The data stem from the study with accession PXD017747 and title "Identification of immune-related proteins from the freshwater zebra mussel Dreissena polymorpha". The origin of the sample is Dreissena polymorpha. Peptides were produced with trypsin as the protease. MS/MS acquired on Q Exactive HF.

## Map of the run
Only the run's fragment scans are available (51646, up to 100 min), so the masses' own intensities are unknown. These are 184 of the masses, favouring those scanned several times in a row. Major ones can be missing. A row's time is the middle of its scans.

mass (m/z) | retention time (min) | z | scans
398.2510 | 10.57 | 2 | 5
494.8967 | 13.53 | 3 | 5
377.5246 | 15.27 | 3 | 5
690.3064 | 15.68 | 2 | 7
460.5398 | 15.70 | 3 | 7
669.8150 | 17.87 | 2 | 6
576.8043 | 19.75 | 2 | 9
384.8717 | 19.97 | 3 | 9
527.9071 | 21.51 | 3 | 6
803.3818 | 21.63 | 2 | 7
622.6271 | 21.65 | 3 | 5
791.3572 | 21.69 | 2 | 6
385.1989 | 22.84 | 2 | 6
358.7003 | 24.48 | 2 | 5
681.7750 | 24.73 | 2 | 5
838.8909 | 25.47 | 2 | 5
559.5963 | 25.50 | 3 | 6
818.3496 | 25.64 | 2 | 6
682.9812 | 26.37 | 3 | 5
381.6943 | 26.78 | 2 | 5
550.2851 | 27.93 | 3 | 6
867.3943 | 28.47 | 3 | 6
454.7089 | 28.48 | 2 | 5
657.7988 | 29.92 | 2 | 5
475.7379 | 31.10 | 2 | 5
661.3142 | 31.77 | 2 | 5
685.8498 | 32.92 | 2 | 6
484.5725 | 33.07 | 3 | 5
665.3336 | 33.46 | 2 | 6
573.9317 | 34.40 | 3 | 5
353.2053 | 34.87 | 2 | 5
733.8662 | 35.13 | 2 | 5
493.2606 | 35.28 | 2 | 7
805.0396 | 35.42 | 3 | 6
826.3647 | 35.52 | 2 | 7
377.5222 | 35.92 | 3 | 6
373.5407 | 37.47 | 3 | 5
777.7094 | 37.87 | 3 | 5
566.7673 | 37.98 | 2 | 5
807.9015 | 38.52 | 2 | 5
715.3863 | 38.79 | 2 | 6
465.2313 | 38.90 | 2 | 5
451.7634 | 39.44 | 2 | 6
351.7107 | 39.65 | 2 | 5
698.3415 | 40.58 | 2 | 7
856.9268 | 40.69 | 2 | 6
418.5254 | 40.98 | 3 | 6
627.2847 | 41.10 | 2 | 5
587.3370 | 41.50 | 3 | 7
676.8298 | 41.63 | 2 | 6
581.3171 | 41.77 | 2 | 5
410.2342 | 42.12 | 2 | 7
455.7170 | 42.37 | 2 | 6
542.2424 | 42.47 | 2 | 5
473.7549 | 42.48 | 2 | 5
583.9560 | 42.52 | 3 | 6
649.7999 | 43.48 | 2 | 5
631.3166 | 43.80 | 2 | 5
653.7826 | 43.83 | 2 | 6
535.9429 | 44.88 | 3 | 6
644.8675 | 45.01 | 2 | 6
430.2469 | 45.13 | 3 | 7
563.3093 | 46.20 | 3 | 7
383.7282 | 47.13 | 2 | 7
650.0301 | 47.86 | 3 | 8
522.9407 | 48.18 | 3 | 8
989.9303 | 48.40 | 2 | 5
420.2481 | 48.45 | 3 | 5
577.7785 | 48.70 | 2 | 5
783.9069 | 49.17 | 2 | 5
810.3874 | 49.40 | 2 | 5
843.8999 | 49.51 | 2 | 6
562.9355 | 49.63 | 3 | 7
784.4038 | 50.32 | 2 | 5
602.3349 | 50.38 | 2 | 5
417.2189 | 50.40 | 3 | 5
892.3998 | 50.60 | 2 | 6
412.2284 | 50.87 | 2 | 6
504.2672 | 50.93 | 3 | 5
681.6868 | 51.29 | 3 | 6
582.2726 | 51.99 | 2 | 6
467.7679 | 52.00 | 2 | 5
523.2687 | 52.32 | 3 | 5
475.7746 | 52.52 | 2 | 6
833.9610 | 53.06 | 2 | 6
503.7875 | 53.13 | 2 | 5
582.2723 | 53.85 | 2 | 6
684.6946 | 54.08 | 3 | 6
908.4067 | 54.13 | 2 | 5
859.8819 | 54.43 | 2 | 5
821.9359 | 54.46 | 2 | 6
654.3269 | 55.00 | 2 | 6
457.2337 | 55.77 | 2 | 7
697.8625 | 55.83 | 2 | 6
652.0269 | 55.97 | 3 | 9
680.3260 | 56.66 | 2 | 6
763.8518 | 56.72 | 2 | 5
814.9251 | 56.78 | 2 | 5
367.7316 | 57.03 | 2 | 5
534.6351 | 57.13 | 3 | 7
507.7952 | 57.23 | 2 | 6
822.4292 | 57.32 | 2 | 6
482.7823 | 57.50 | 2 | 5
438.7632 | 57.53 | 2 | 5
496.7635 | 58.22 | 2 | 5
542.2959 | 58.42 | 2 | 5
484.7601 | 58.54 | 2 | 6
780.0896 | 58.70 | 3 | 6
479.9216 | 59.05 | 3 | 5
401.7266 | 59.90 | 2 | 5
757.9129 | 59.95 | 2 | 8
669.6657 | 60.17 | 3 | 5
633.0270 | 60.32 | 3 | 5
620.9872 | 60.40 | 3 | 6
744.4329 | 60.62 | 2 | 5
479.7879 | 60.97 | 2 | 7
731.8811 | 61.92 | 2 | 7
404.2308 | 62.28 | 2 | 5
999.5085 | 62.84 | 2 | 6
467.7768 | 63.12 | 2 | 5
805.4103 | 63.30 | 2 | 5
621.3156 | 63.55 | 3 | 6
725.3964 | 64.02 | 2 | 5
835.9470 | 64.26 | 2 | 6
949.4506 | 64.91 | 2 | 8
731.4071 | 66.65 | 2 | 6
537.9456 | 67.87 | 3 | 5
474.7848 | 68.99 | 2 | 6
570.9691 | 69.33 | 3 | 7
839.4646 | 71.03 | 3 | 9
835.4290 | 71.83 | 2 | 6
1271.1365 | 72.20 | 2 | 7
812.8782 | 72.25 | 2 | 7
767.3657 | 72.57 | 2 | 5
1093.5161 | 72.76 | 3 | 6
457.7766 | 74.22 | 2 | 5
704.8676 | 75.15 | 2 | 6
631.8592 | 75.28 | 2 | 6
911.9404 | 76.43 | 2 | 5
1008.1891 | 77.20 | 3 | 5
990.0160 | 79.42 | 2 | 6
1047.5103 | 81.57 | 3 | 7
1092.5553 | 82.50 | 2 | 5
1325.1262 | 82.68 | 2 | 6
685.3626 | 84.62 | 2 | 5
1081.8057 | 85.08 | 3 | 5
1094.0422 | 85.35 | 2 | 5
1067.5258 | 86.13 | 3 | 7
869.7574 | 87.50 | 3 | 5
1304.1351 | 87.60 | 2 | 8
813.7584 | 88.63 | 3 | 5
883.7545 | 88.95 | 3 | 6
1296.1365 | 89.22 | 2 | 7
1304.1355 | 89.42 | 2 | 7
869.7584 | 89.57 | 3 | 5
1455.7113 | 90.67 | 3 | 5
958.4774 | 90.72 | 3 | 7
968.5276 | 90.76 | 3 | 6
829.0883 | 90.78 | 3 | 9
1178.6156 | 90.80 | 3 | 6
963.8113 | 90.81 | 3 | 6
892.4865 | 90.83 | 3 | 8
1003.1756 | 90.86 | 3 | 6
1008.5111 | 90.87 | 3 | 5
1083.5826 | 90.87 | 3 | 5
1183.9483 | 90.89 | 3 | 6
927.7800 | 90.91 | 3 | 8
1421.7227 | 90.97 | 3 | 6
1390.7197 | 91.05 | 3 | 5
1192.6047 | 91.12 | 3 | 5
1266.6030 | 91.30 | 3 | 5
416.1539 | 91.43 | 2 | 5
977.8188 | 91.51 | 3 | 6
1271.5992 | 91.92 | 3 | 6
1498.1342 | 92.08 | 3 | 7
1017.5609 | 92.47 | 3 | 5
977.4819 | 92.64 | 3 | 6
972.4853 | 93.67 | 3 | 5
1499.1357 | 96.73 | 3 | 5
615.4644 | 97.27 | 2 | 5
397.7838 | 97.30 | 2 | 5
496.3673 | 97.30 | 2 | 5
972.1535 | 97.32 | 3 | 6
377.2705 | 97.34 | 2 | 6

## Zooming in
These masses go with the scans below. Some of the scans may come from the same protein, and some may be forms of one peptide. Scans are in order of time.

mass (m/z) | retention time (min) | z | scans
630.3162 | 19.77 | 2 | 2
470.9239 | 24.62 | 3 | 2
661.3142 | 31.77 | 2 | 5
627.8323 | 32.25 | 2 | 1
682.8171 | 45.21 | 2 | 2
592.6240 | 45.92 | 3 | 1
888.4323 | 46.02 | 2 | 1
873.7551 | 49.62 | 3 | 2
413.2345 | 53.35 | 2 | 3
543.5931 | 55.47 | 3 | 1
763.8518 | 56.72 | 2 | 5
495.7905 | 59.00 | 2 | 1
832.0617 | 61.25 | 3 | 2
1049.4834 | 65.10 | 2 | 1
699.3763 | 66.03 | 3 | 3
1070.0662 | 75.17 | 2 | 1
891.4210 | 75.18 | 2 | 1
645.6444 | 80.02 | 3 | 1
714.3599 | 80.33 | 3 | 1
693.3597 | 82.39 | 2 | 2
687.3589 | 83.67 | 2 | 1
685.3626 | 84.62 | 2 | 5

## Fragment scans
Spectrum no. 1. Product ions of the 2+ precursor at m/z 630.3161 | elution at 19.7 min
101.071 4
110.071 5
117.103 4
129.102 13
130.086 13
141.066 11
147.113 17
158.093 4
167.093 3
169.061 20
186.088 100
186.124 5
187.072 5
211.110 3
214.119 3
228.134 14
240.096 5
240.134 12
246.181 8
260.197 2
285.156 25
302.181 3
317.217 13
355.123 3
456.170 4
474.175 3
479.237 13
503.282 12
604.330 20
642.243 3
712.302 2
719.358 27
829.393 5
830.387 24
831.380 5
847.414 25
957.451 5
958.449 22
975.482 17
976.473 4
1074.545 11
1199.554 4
Likeliest peptide: ANVQQDTGEAVK
Estimated probability: 99%
Ions assigned:
186.088 b2
719.358 y7
847.414 y8
285.156 b3
830.387 y8-NH3
958.449 y9-NH3
169.061 b2-NH3
604.330 y6
975.482 y9
147.113 y1
228.134 VQ internal
479.237 y9-H2O^2+
129.102 y1-H2O
317.217 y3
130.086 y1-NH3
503.282 y5
1074.545 y10
246.181 y2
187.072 GE internal
186.124 NV-CO internal
158.093 a2
101.071 imm Q
214.119 NV internal

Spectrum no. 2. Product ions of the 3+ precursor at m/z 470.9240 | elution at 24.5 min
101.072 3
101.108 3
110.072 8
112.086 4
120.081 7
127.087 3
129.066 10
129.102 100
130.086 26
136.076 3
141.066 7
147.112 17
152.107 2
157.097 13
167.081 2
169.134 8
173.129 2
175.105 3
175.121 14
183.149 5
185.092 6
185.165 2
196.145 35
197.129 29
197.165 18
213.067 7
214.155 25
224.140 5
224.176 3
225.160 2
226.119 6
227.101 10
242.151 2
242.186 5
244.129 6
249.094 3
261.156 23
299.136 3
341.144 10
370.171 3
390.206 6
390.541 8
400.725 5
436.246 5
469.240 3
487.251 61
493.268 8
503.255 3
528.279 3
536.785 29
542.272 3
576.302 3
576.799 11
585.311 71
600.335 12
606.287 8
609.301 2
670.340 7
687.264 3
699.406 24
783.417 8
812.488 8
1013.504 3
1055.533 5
Likeliest peptide: QLPSNALNQNRR
Estimated probability: 98%
Ions assigned:
585.311 y10^2+
536.785 y9^2+
214.155 a2
175.121 y1
576.799 y10-NH3^2+
493.268 y8^2+
390.541 y10^3+
783.417 y6-NH3
670.340 y5-NH3
1055.533 y9-NH3
436.246 y7^2+
400.725 y6^2+
224.140 b2-H2O
112.086 imm R-NH3
576.302 y10-H2O^2+
370.171 PSNA internal
101.072 a1
299.136 PSN internal
242.151 b2

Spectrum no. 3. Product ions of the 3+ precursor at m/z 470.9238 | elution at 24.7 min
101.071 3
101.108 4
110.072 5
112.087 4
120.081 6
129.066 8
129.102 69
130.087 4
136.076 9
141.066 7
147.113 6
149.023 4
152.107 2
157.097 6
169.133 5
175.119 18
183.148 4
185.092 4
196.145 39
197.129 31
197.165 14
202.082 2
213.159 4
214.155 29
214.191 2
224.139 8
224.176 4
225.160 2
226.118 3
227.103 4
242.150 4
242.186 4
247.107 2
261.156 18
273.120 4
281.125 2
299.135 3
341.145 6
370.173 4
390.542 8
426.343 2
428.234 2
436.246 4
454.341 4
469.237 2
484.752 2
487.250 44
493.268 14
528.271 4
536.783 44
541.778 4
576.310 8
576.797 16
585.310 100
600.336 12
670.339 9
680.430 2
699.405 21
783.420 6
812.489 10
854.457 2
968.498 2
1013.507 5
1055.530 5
Same precursor as scan 2 and at about the same time. The peaks in common include scan 2's b2, y1, y7^2+, y8^2+, y9^2+, y10^2+ and y10^3+.
Likeliest peptide: QLPSNALNQNRR
Estimated probability: 90%
Ions assigned:
585.310 y10^2+
536.783 y9^2+
214.155 a2
175.119 y1
576.797 y10-NH3^2+
493.268 y8^2+
670.339 y5-NH3
224.139 b2-H2O
390.542 y10^3+
576.310 y10-H2O^2+
783.420 y6-NH3
157.097 PS-CO internal
1055.530 y9-NH3
370.173 PSNA internal
112.087 imm R-NH3
436.246 y7^2+
528.271 y9-NH3^2+
185.092 PS internal
273.120 SNA internal
242.150 b2
299.135 PSN internal
101.071 a1
484.752 y8-NH3^2+
968.498 y8-NH3
854.457 y7-NH3
281.125 PSN-H2O internal
202.082 SN internal
428.234 y3-NH3

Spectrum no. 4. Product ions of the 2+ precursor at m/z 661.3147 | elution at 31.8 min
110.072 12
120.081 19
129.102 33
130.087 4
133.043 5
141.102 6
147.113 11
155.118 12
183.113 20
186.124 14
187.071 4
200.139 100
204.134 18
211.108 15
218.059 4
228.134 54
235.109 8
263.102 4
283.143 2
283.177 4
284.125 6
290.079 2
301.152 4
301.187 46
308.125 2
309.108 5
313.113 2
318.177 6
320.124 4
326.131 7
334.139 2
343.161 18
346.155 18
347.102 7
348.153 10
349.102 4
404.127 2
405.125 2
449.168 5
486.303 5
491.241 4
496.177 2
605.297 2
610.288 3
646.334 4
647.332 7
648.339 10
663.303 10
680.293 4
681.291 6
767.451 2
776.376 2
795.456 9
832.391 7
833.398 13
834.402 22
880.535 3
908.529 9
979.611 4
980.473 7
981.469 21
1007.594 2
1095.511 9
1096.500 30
Likeliest peptide: NIDFGEC[+57.0215]GKPGK
Estimated probability: 50%
Next best: NLDFGEC[+57.0215]GKPGK (50%)
I/L variants: identical fragment masses.
Ions assigned, assuming the first:
200.139 a2
228.134 b2
301.187 y3
129.102 y1-H2O
120.081 imm F
346.155 C[+57.0215]GK internal
343.161 b3
204.134 y2
211.108 b2-NH3
186.124 y2-H2O
147.113 y1
235.109 DF-CO internal
347.102 GEC[+57.0215] internal
832.391 y8
326.131 b3-NH3
133.043 imm C(cam)
486.303 y5
449.168 DFGE internal
646.334 y6
187.071 GE internal
263.102 DF internal
283.177 y3-H2O
130.087 y1-NH3
218.059 C[+57.0215]G internal
320.124 DFG internal
290.079 EC[+57.0215] internal
334.139 FGE internal
404.127 GEC[+57.0215]G internal

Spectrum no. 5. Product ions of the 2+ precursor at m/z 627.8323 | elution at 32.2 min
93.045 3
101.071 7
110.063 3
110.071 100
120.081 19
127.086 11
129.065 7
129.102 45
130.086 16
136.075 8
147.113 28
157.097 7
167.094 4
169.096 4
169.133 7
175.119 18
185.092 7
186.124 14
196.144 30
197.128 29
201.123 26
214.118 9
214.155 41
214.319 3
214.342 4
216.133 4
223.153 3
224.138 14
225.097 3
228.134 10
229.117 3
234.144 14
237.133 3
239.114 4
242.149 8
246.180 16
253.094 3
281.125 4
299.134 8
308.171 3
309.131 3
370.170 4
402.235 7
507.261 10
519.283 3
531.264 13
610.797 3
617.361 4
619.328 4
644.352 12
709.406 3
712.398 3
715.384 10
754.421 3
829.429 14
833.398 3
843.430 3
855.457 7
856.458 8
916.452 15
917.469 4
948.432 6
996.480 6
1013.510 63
Compared with scan 3, this peptide measures about 156.10 Da lighter. The peaks in common include scan 3's b2 and y1. Shifted by that mass, divided by the ion's charge: scan 3's y10^2+ to 507.261 (y9^2+ here).
Likeliest peptide: QLPSNALNQNR
Estimated probability: 99%
Ions assigned:
1013.510 y9
214.155 a2
175.119 y1
916.452 y8
829.429 y7
224.138 b2-H2O
531.264 y4
644.352 y5
507.261 y9^2+
715.384 y6
242.149 b2
299.134 PSN internal
101.071 a1
996.480 y9-NH3
370.170 PSNA internal
281.125 PSN-H2O internal

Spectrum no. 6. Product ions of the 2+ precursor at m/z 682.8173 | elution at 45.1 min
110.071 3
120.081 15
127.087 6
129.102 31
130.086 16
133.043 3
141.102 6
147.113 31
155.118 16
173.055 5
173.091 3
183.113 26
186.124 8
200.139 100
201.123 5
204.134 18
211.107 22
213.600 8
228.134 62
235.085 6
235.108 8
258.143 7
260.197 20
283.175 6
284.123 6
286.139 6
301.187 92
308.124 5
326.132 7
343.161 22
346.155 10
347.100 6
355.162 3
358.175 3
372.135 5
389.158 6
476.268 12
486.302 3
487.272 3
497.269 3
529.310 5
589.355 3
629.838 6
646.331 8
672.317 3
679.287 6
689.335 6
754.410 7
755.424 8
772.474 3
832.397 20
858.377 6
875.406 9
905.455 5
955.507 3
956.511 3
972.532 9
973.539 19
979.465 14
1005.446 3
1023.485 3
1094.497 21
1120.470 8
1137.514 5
Likeliest peptide: NLDFGEC[+57.0215]GK[+43.0058]PGK
Estimated probability: 70%
Next best: NIDFGEC[+57.0215]GK[+43.0058]PGK (20%)
I/L variants: identical fragment masses.
Ions assigned, assuming the first:
200.139 a2
301.187 y3
228.134 b2
147.113 y1
129.102 y1-H2O
343.161 b3
211.107 b2-NH3
204.134 y2
130.086 y1-NH3
120.081 imm F
875.406 y8
1120.470 y10-NH3
186.124 y2-H2O
326.132 b3-NH3
283.175 y3-H2O
858.377 y8-NH3
347.100 GEC[+57.0215] internal
689.335 y6
389.158 C[+57.0215]GK[+43.0058] internal
529.310 y5
672.317 y6-NH3
1005.446 y9-NH3
133.043 imm C(cam)

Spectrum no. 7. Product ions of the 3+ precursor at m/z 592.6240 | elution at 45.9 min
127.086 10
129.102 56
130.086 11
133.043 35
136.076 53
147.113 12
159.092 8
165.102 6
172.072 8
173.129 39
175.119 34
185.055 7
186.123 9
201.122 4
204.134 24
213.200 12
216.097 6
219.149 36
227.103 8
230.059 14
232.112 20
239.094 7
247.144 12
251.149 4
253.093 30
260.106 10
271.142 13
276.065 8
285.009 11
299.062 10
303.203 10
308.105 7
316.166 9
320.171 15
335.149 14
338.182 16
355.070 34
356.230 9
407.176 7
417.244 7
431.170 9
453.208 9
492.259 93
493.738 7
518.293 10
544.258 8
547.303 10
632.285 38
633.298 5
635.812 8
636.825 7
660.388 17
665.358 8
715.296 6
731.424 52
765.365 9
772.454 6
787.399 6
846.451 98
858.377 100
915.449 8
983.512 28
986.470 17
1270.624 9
Likeliest peptide: VFC[+57.0215]VGNIKPEPAEC[+57.0215]R
Estimated probability: 99%
Ions assigned:
858.377 y7
632.285 y5
219.149 a2
133.043 imm C(cam)
175.119 y1
986.470 y8
335.149 y2
271.142 VGN internal
247.144 b2
765.365 y13^2+
431.170 C[+57.0215]VGN internal
1270.624 y11
356.230 NIK internal
635.812 y11^2+
407.176 b3
493.738 y8^2+

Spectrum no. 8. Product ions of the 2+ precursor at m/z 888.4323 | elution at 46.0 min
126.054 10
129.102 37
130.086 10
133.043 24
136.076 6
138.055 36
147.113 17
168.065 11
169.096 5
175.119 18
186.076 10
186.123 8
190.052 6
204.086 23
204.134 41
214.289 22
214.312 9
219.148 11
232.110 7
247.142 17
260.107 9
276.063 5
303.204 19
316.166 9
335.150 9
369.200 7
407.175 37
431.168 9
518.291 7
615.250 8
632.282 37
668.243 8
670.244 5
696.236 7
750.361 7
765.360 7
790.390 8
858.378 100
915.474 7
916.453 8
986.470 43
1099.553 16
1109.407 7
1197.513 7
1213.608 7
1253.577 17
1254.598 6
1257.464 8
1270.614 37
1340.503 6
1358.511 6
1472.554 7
The same neutral mass as scan 7, in a different charge state and at about the same time. Shared peaks include that scan's b3, y1, y2, y5, y7, y8, y11 and y13^2+.
Likeliest peptide: VFC[+57.0215]VGNIKPEPAEC[+57.0215]R
Estimated probability: 99%
Ions assigned:
858.378 y7
986.470 y8
1270.614 y11
632.282 y5
407.175 b3
133.043 imm C(cam)
175.119 y1
1253.577 y11-NH3
247.142 b2
1099.553 y9
219.148 a2
335.150 y2
260.107 C[+57.0215]V internal
431.168 C[+57.0215]VGN internal
615.250 y5-NH3
790.390 b7
1213.608 y10
765.360 y13^2+
232.110 C[+57.0215]V-CO internal
169.096 PA internal

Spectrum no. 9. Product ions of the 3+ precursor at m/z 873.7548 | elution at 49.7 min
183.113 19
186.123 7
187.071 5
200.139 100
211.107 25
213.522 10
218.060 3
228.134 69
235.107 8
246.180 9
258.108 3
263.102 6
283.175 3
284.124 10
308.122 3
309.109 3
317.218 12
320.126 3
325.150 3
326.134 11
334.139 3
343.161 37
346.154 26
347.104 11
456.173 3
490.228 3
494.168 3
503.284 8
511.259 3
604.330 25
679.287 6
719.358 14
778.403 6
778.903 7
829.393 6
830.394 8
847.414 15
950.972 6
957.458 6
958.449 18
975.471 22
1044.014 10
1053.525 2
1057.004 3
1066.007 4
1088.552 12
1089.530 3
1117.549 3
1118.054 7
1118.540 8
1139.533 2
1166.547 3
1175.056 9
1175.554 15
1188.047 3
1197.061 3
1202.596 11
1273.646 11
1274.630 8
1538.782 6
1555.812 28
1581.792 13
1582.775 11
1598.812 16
Likeliest peptide: NLDFGEC[+57.0215]GKPGK[+57.0215]ANVQQDTGEAVK
Estimated probability: 30%
Next best: NIDFGEC[+57.0215]GKPGK[+57.0215]ANVQQDTGEAVK (10%); none of these (60%)
I/L variants: identical fragment masses.
Ions assigned, assuming the first:
200.139 a2
228.134 b2
343.161 b3
346.154 C[+57.0215]GK internal
211.107 b2-NH3
604.330 y6
975.471 y9
958.449 y9-NH3
1598.812 y15
847.414 y8
719.358 y7
1581.792 y15-NH3
317.218 y3
347.104 GEC[+57.0215] internal
326.134 b3-NH3
246.180 y2
235.107 DF-CO internal
503.284 y5
830.394 y8-NH3
186.123 GK internal
263.102 DF internal
957.458 y9-H2O
187.071 GE internal
218.060 C[+57.0215]G internal
1188.047 y22-NH3^2+
334.139 FGE internal
283.175 GKP internal
1057.004 y20-NH3^2+
490.228 b4
320.126 DFG internal
325.150 b3-H2O
494.168 FGEC[+57.0215] internal
258.108 GEA internal

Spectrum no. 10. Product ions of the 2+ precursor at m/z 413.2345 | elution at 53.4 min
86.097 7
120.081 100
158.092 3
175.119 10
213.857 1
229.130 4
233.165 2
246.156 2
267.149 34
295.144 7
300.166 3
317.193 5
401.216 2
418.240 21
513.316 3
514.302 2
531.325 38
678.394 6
Likeliest peptide: FFITAAR
Estimated probability: 50%
Next best: FFLTAAR (50%)
I/L variants: identical fragment masses.
Ions assigned, assuming the first:
120.081 imm F
531.325 y5
267.149 a2
418.240 y4
175.119 y1
295.144 b2
86.097 imm L/I
678.394 y6
317.193 y3
229.130 y2-NH3
300.166 y3-NH3
513.316 y5-H2O
158.092 y1-NH3
401.216 y4-NH3
246.156 y2
514.302 y5-NH3

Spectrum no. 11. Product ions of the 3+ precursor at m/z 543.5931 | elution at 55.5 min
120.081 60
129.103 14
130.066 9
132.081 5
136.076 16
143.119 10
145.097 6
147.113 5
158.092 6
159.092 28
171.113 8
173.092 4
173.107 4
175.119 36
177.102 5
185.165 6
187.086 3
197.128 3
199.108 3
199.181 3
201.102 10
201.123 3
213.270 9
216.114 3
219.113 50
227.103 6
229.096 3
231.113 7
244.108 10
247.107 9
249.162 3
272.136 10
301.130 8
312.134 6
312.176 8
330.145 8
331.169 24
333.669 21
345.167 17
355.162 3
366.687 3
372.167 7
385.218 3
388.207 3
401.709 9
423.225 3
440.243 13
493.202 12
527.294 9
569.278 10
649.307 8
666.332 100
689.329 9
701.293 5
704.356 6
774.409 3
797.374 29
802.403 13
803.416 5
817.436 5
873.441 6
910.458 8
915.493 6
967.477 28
Likeliest peptide: [+42.0106]-GFTAGWGLMPEQHR
Estimated probability: 85%
Next best: none of these (15%)
Ions assigned:
666.332 y5
120.081 imm F
219.113 a2
175.119 y1
797.374 y6
967.477 y8
159.092 imm W
333.669 y5^2+
244.108 GW internal
143.119 GL-CO internal
569.278 y4
247.107 b2
649.307 y5-NH3
301.130 GWG internal
910.458 y7
312.176 y2
171.113 GL internal
330.145 b3-H2O
372.167 AGWG internal
145.097 TA-CO internal
227.103 PE internal
158.092 y1-NH3
173.092 TA internal
199.108 PE-CO internal
355.162 PEQ internal
216.114 GW-CO internal
229.096 b2-H2O

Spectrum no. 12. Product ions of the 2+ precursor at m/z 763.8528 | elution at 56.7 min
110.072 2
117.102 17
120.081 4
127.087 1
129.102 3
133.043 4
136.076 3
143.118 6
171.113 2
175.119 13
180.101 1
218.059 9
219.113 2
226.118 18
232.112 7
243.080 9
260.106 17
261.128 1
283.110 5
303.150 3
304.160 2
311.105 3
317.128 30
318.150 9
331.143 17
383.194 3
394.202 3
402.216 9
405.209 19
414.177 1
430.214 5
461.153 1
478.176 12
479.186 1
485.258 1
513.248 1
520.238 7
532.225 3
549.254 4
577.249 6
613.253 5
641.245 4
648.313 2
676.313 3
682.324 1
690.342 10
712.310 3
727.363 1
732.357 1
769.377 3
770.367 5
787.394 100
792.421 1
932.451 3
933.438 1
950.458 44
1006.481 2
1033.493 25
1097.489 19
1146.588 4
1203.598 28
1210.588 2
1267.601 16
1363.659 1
Likeliest peptide: VC[+57.0215]GLM[+15.9949]YPGLDTER
Estimated probability: 99%
Ions assigned:
787.394 y7
950.458 y8
317.128 b3
1203.598 y11-CH4SO
1033.493 y9-CH4SO
1097.489 y9
405.209 y3
331.143 C[+57.0215]GL internal
260.106 b2
1267.601 y11
175.119 y1
478.176 C[+57.0215]GLM[+15.9949] internal
690.342 y6
318.150 GLM[+15.9949] internal
402.216 a4
218.059 C[+57.0215]G internal
232.112 a2
520.238 y4
577.249 b5
143.118 GL-CO internal
430.214 b4
283.110 M[+15.9949]Y-CO internal
770.367 y7-NH3
549.254 y9^2+
133.043 imm C(cam)
676.313 b6-CH4SO
932.451 y8-H2O
394.202 y7^2+
311.105 M[+15.9949]Y internal
136.076 imm Y
383.194 PGLD internal
769.377 y7-H2O
1210.588 y10
171.113 GL internal
304.160 y2
513.248 b5-CH4SO
261.128 LM[+15.9949] internal
933.438 y8-NH3

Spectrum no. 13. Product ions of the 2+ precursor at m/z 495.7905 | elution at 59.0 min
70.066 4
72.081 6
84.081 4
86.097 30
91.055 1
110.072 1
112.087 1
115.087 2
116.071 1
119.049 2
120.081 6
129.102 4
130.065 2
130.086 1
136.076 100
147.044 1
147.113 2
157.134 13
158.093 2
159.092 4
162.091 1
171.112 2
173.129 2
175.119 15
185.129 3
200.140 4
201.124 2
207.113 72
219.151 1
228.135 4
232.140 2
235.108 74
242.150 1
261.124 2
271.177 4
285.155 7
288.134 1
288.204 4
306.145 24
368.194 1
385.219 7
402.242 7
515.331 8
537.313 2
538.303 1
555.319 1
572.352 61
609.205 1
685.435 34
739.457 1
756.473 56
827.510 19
Likeliest peptide: YAALGINLR
Estimated probability: 99%
Ions assigned:
136.076 imm Y
235.108 b2
207.113 a2
572.352 y5
756.473 y7
685.435 y6
86.097 imm L/I
306.145 b3
827.510 y8
175.119 y1
157.134 AL-CO internal
515.331 y4
385.219 y3-NH3
402.242 y3
285.155 GIN internal
288.204 y2
228.135 IN internal
200.140 IN-CO internal
271.177 y2-NH3
185.129 AL internal
158.093 y1-NH3
171.112 LG internal
112.087 imm R-NH3
242.150 ALG internal
288.134 b3-H2O

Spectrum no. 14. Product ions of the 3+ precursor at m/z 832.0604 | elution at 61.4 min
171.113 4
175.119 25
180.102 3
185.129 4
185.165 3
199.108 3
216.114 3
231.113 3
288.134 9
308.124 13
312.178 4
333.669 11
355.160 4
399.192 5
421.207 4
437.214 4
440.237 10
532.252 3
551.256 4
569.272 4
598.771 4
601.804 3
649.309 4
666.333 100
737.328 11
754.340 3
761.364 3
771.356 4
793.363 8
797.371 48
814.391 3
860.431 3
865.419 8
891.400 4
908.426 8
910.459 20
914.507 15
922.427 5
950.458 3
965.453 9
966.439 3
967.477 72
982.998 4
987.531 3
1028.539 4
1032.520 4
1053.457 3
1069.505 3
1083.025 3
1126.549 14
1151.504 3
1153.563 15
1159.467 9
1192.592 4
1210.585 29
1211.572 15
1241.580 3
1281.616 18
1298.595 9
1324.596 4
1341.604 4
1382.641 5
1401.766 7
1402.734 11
Compared with scan 11, the neutral mass is about 865.40 Da heavier. The peaks in common include that scan's y1, y2, y4, y5, y5^2+, y6, y7 and y8.
Likeliest peptide: GLEHNDAK[+43.0058]GFTAGWGLMPEQHR
Estimated probability: 90%
Ions assigned:
666.333 y5
967.477 y8
797.371 y6
1210.585 y10
175.119 y1
910.459 y7
1281.616 y11
1153.563 y9
737.328 b7
333.669 y5^2+
440.237 y3
965.453 b9
908.426 b8
399.192 y6^2+
312.178 y2
891.400 b8-NH3
649.309 y5-NH3
551.256 b5
437.214 b4
355.160 PEQ internal
569.272 y4
1341.604 b13
171.113 b2
1324.596 b13-NH3
598.771 b11-NH3^2+
950.458 y8-NH3

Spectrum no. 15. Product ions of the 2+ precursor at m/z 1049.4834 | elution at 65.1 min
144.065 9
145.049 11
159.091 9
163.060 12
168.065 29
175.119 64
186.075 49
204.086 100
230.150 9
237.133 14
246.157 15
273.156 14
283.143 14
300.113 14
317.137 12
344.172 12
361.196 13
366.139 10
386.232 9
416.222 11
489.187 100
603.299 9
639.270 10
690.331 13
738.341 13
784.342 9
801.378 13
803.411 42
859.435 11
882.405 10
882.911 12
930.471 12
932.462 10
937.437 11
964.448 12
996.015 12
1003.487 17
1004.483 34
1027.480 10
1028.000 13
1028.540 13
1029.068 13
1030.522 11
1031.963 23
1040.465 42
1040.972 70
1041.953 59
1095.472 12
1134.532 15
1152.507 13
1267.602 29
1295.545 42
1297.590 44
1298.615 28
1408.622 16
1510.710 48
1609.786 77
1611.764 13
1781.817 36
Likeliest peptide: C[+57.0215]RGDVGGVYMAELSNQWR
Estimated probability: 99%
Ions assigned:
489.187 b4
1609.786 y14
1040.972 p-NH3^2+
175.119 y1
1510.710 y13
1297.590 y10
1040.465 p-H2O^2+
1295.545 b12
803.411 y6
1781.817 y16
1003.487 y8
1408.622 b13
1134.532 y9
300.113 b2-NH3
801.378 b8
690.331 y5
361.196 y2
1095.472 b10
344.172 y2-NH3
882.911 y16-NH3^2+
317.137 b2
964.448 b9
932.462 y7
882.405 y16-H2O^2+
639.270 b12-H2O^2+
784.342 b8-NH3
159.091 imm W
603.299 y4

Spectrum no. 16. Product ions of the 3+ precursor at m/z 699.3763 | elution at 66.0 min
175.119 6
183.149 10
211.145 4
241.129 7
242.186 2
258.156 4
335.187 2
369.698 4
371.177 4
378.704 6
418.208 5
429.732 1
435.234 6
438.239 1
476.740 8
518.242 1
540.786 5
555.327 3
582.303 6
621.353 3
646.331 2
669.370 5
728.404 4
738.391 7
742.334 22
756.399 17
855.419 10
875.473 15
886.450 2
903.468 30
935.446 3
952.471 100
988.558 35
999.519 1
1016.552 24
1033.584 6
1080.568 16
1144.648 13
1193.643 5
Likeliest peptide: TRPSLNSFIKPIC[+57.0215]FPYR
Estimated probability: 99%
Ions assigned:
952.471 y7
988.558 a9
903.468 b8
1016.552 b9
742.334 y5
756.399 b7
1080.568 y8
875.473 a8
1144.648 b10
855.419 y6
183.149 PI-CO internal
476.740 y7^2+
738.391 b7-H2O
241.129 b2-NH3
582.303 y4
378.704 b7^2+
435.234 y3
175.119 y1
669.370 b6
540.786 y8^2+
418.208 y3-NH3
1193.643 y9
369.698 b7-H2O^2+
258.156 b2
371.177 PIC[+57.0215] internal
728.404 a7
211.145 PI internal
555.327 b5
621.353 b11^2+
935.446 y7-NH3
242.186 IK internal
335.187 b6^2+
886.450 b8-NH3
518.242 PIC[+57.0215]F internal
999.519 b9-NH3

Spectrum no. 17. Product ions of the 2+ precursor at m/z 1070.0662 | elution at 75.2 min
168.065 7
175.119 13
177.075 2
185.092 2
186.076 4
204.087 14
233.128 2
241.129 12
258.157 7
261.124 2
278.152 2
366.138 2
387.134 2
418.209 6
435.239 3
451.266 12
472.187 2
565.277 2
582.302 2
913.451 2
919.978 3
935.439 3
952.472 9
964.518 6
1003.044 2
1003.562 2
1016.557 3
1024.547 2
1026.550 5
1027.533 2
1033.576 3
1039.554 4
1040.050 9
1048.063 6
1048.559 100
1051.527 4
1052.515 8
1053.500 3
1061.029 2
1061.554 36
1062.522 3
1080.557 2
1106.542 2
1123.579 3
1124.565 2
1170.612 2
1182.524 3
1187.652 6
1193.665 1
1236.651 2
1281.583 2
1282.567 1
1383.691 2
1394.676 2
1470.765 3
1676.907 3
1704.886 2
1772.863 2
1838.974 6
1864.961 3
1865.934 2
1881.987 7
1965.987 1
Relative to scan 16, this peptide measures about 43.01 Da heavier. The peaks in common include scan 16's b2, b9, y1, y3, y4 and y7. Moved by the same mass: scan 16's b10 to 1187.652, y8 to 1123.579, y9 to 1236.651.
Likeliest peptide: TRPSLNSFIK[+43.0058]PIC[+57.0215]FPYR
Estimated probability: 90%
Ions assigned:
1061.554 p-NH3^2+
175.119 y1
241.129 b2-NH3
952.472 y7
1881.987 y15
258.157 b2
418.209 y3-NH3
1187.652 b10
1123.579 y8
1016.557 b9
1864.961 y15-NH3
435.239 y3
1676.907 a14
1470.765 y11
935.439 y7-NH3
1170.612 b10-NH3
565.277 y4-NH3
1704.886 b14
582.302 y4
1236.651 y9
1106.542 y8-NH3

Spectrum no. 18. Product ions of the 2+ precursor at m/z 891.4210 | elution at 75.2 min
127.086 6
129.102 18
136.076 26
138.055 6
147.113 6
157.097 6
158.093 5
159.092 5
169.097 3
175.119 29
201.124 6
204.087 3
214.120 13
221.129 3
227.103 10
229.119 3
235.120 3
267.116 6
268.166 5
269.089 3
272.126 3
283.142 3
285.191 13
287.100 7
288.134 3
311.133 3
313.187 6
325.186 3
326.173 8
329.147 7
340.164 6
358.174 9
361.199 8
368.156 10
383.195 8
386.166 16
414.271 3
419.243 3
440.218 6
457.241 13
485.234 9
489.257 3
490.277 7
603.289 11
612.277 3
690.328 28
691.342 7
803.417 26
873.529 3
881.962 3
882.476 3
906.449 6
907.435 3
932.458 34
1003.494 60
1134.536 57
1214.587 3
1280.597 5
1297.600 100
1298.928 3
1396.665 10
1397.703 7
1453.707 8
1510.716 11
Relative to scan 15, this peptide measures about 316.12 Da lighter. Shared peaks include scan 15's y2, y5, y6, y7, y8, y9, y10 and y13.
Likeliest peptide: GDVGGVYMAELSNQWR
Estimated probability: 99%
Ions assigned:
1297.600 y10
1003.494 y8
1134.536 y9
932.458 y7
175.119 y1
690.328 y5
136.076 imm Y
803.417 y6
129.102 VG-CO internal
386.166 b5
214.120 VGG internal
457.241 a6
1510.716 y13
368.156 b5-H2O
1396.665 y11
485.234 b6
358.174 a5
361.199 y2
1453.707 y12
329.147 b4
201.124 LS internal
313.187 VGGV internal
157.097 VG internal
159.092 imm W
158.093 y1-NH3
489.257 y3
272.126 b3
311.133 b4-H2O

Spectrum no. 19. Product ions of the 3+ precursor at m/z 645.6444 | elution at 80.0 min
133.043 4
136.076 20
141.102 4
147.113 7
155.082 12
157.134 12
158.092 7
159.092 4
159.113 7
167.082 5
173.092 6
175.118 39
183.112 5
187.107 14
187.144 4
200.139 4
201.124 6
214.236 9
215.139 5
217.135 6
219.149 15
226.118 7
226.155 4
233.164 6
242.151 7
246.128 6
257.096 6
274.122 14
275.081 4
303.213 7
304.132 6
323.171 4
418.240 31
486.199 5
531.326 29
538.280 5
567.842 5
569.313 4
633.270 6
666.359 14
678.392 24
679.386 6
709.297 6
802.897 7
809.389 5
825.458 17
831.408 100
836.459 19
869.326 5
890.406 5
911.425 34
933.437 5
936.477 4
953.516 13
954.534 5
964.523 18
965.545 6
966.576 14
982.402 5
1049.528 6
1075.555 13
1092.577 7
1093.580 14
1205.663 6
Likeliest peptide: LC[+57.0215]GGALLC[+57.0215]DQFFITAAR, carrying a sodium ion in place of a proton (+21.982 Da) at an undetermined site
Estimated probability: 90%
Ions assigned:
831.408 y15^2+
175.118 y1
911.425 y16^2+
418.240 y4
531.326 y5
678.392 y6
825.458 y7
274.122 b2
953.516 y8
155.082 TA-H2O internal
802.897 y14^2+
158.092 y1-NH3
242.151 GAL internal
173.092 TA internal
246.128 a2
215.139 IT internal
982.402 b9
275.081 C[+57.0215]GG internal
133.043 imm C(cam)
936.477 y8-NH3
187.144 IT-CO internal

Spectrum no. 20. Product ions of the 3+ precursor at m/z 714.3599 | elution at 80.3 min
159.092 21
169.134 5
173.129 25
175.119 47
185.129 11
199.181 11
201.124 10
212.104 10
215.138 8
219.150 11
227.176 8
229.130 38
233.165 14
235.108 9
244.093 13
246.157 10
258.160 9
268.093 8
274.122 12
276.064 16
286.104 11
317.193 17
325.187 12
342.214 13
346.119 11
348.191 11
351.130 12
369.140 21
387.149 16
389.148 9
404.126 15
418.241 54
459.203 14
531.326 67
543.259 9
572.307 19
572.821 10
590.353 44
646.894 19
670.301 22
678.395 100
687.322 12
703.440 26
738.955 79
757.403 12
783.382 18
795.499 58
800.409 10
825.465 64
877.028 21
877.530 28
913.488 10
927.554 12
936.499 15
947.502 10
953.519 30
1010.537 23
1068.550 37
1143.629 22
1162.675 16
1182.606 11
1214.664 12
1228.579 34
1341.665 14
Against scan 19, the neutral mass is about 206.15 Da heavier. Recurring here: that scan's y1, y4, y5, y6, y7 and y8.
Likeliest peptide: GK[+43.0058]LC[+57.0215]GGALLC[+57.0215]DQFFITAAR
Estimated probability: 80%
Next best: [+43.0058]-GKLC[+57.0215]GGALLC[+57.0215]DQFFITAAR (10%)
The site of the modification is ambiguous.
Ions assigned, assuming the first:
678.395 y6
531.326 y5
825.465 y7
418.241 y4
175.119 y1
229.130 b2
1068.550 y9
1228.579 y10
953.519 y8
670.301 b7-NH3
783.382 b8-NH3
317.193 y3
276.064 C[+57.0215]D internal
936.499 y8-NH3
404.126 C[+57.0215]DQ internal
1341.665 y11
342.214 b3
244.093 DQ internal
687.322 b7
274.122 LC[+57.0215] internal
325.187 b3-NH3
199.181 LL-CO internal
346.119 C[+57.0215]GGA internal
185.129 AL internal
246.157 y2
800.409 b8
913.488 b9
212.104 b2-NH3
389.148 LC[+57.0215]D internal
227.176 LL internal
215.138 IT internal

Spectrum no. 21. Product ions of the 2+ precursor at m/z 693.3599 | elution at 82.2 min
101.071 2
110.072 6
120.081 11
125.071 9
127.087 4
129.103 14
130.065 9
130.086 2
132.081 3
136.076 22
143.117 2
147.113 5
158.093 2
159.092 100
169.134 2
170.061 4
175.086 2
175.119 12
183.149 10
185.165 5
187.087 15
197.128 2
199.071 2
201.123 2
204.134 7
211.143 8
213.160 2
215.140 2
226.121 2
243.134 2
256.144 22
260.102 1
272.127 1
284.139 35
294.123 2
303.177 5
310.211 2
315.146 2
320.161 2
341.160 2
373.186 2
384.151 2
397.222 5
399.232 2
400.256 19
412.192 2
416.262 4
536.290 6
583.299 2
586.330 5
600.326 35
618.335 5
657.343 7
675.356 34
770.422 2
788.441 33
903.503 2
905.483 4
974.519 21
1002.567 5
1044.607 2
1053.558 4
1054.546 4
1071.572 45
Likeliest peptide: GAWPWIGW[+15.9949]IGAR
Estimated probability: 90%
Ions assigned:
159.092 imm W
1071.572 y9
284.139 WP internal
675.356 y6
788.441 y7
256.144 WP-CO internal
974.519 y8
175.119 y1
536.290 y9^2+
618.335 y5
397.222 PWI internal
303.177 y3
416.262 y4
1054.546 y9-NH3
315.146 b3
101.071 a2
399.232 y4-NH3
583.299 WPWI internal
158.093 y1-NH3
373.186 IGW[+15.9949] internal
260.102 GW[+15.9949] internal

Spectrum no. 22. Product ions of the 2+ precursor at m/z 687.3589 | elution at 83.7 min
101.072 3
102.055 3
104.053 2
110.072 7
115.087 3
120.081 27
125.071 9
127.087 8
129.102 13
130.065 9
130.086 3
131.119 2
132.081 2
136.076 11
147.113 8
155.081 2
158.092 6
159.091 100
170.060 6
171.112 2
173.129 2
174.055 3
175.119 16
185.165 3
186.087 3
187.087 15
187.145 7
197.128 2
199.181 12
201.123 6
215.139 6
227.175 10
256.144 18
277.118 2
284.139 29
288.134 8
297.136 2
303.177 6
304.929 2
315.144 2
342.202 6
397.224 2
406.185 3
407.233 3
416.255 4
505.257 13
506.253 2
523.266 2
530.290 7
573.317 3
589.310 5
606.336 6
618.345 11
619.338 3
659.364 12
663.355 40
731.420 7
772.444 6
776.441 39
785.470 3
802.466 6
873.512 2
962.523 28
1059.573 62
Compared with scan 21, the neutral mass is about 12.00 Da lighter. Recurring here: scan 21's b3, y1 and y3. Shifted by that mass: scan 21's y5 to 606.336, y6 to 663.355, y7 to 776.441, y8 to 962.523, y9 to 1059.573.
Likeliest peptide: GAWPWIGW[+3.9949]IGAR
Estimated probability: 90%
Ions assigned:
159.091 imm W
1059.573 y9
663.355 y6
776.441 y7
284.139 WP internal
962.523 y8
256.144 WP-CO internal
175.119 y1
530.290 y9^2+
303.177 y3
606.336 y5
158.092 y1-NH3
589.310 y5-NH3
101.072 a2
315.144 b3
171.112 IG internal
297.136 b3-H2O
397.224 PWI internal

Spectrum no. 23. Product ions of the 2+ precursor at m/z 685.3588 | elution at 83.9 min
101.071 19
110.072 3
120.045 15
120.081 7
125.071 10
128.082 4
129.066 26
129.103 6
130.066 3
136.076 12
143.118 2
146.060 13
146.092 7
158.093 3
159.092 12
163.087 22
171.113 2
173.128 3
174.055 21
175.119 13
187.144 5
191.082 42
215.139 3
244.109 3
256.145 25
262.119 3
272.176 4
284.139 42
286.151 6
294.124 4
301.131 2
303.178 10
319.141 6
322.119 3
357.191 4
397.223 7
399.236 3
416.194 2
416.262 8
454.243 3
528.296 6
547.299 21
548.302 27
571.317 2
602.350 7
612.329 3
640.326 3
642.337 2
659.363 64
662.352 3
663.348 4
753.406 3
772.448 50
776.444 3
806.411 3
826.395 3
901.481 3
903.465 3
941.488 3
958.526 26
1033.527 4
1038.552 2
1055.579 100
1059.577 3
Against scan 22, this peptide measures about 4.00 Da lighter. The peaks in common include that scan's y1 and y3. Shifted by that mass, divided by the ion's charge: scan 22's y6 to 659.363, y7 to 772.448, y8 to 958.526, y9 to 1055.579, y9^2+ to 528.296.
Likeliest peptide: GAWPWIGWIGAR
Estimated probability: 99%
Ions assigned:
1055.579 y9
659.363 y6
772.448 y7
284.139 WP internal
129.066 b2
958.526 y8
256.145 WP-CO internal
101.071 a2
175.119 y1
159.092 imm W
303.178 y3
416.262 y4
397.223 PWI internal
528.296 y9^2+
286.151 y3-NH3
357.191 WIG internal
399.236 y4-NH3
454.243 PWIG internal
640.326 PWIGW internal
158.093 y1-NH3
753.406 PWIGWI internal
244.109 GW internal
171.113 IG internal
143.118 IG-CO internal
642.337 y6-NH3
1038.552 y9-NH3

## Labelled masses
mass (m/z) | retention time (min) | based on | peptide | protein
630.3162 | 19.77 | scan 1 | ANVQQDTGEAVK | C3/C5 convertase (A0A9D4J5J2)
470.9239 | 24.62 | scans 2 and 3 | QLPSNALNQNRR | C3/C5 convertase (A0A9D4J5J2)
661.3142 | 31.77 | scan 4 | NIDFGEC[+57.0215]GKPGK (I or L uncertain) | C3/C5 convertase (A0A9D4J5J2)
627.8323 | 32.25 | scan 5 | QLPSNALNQNR | C3/C5 convertase (A0A9D4J5J2)
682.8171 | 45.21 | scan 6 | NLDFGEC[+57.0215]GK[+43.0058]PGK (I or L uncertain) | C3/C5 convertase (A0A9D4J5J2)
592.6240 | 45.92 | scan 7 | VFC[+57.0215]VGNIKPEPAEC[+57.0215]R | C3/C5 convertase (A0A9D4J5J2)
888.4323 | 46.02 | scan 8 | VFC[+57.0215]VGNIKPEPAEC[+57.0215]R | C3/C5 convertase (A0A9D4J5J2)
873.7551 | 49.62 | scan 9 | NLDFGEC[+57.0215]GKPGK[+57.0215]ANVQQDTGEAVK (only a guess) | C3/C5 convertase (A0A9D4J5J2), if the peptide is right
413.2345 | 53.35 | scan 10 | FFITAAR (I or L uncertain) | C3/C5 convertase (A0A9D4J5J2)
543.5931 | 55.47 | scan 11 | [+42.0106]-GFTAGWGLMPEQHR | C3/C5 convertase (A0A9D4J5J2)
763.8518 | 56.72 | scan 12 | VC[+57.0215]GLM[+15.9949]YPGLDTER | C3/C5 convertase (A0A9D4J5J2)
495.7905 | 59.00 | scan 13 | YAALGINLR | C3/C5 convertase (A0A9D4J5J2)
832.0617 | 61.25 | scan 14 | GLEHNDAK[+43.0058]GFTAGWGLMPEQHR | C3/C5 convertase (A0A9D4J5J2)
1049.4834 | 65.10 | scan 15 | C[+57.0215]RGDVGGVYMAELSNQWR | C3/C5 convertase (A0A9D4J5J2)
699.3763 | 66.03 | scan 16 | TRPSLNSFIKPIC[+57.0215]FPYR | C3/C5 convertase (A0A9D4J5J2)
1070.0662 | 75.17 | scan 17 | TRPSLNSFIK[+43.0058]PIC[+57.0215]FPYR | C3/C5 convertase (A0A9D4J5J2)
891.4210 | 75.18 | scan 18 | GDVGGVYMAELSNQWR | C3/C5 convertase (A0A9D4J5J2)
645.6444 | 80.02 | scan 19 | LC[+57.0215]GGALLC[+57.0215]DQFFITAAR with a sodium ion in place of a proton (+21.982 Da); the site is not settled | C3/C5 convertase (A0A9D4J5J2)
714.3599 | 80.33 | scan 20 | GK[+43.0058]LC[+57.0215]GGALLC[+57.0215]DQFFITAAR (site uncertain) | C3/C5 convertase (A0A9D4J5J2)
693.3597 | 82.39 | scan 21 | GAWPWIGW[+15.9949]IGAR | C3/C5 convertase (A0A9D4J5J2)
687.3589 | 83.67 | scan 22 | GAWPWIGW[+3.9949]IGAR | C3/C5 convertase (A0A9D4J5J2)
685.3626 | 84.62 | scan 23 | GAWPWIGWIGAR | C3/C5 convertase (A0A9D4J5J2)

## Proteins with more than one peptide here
- Scans 1, 2, 3, 4, 5, 6, 7, 8, 10, 11, 12, 13, 14, 15, 16, 17, 18, 19, 20, 21, 22 and 23: 17 peptides of C3/C5 convertase (DPMN_149684, A0A9D4J5J2). These scans cover residues 383-437, 512-528, 543-576 and 583-635 of its 741 residues. Scan 9 may belong here too.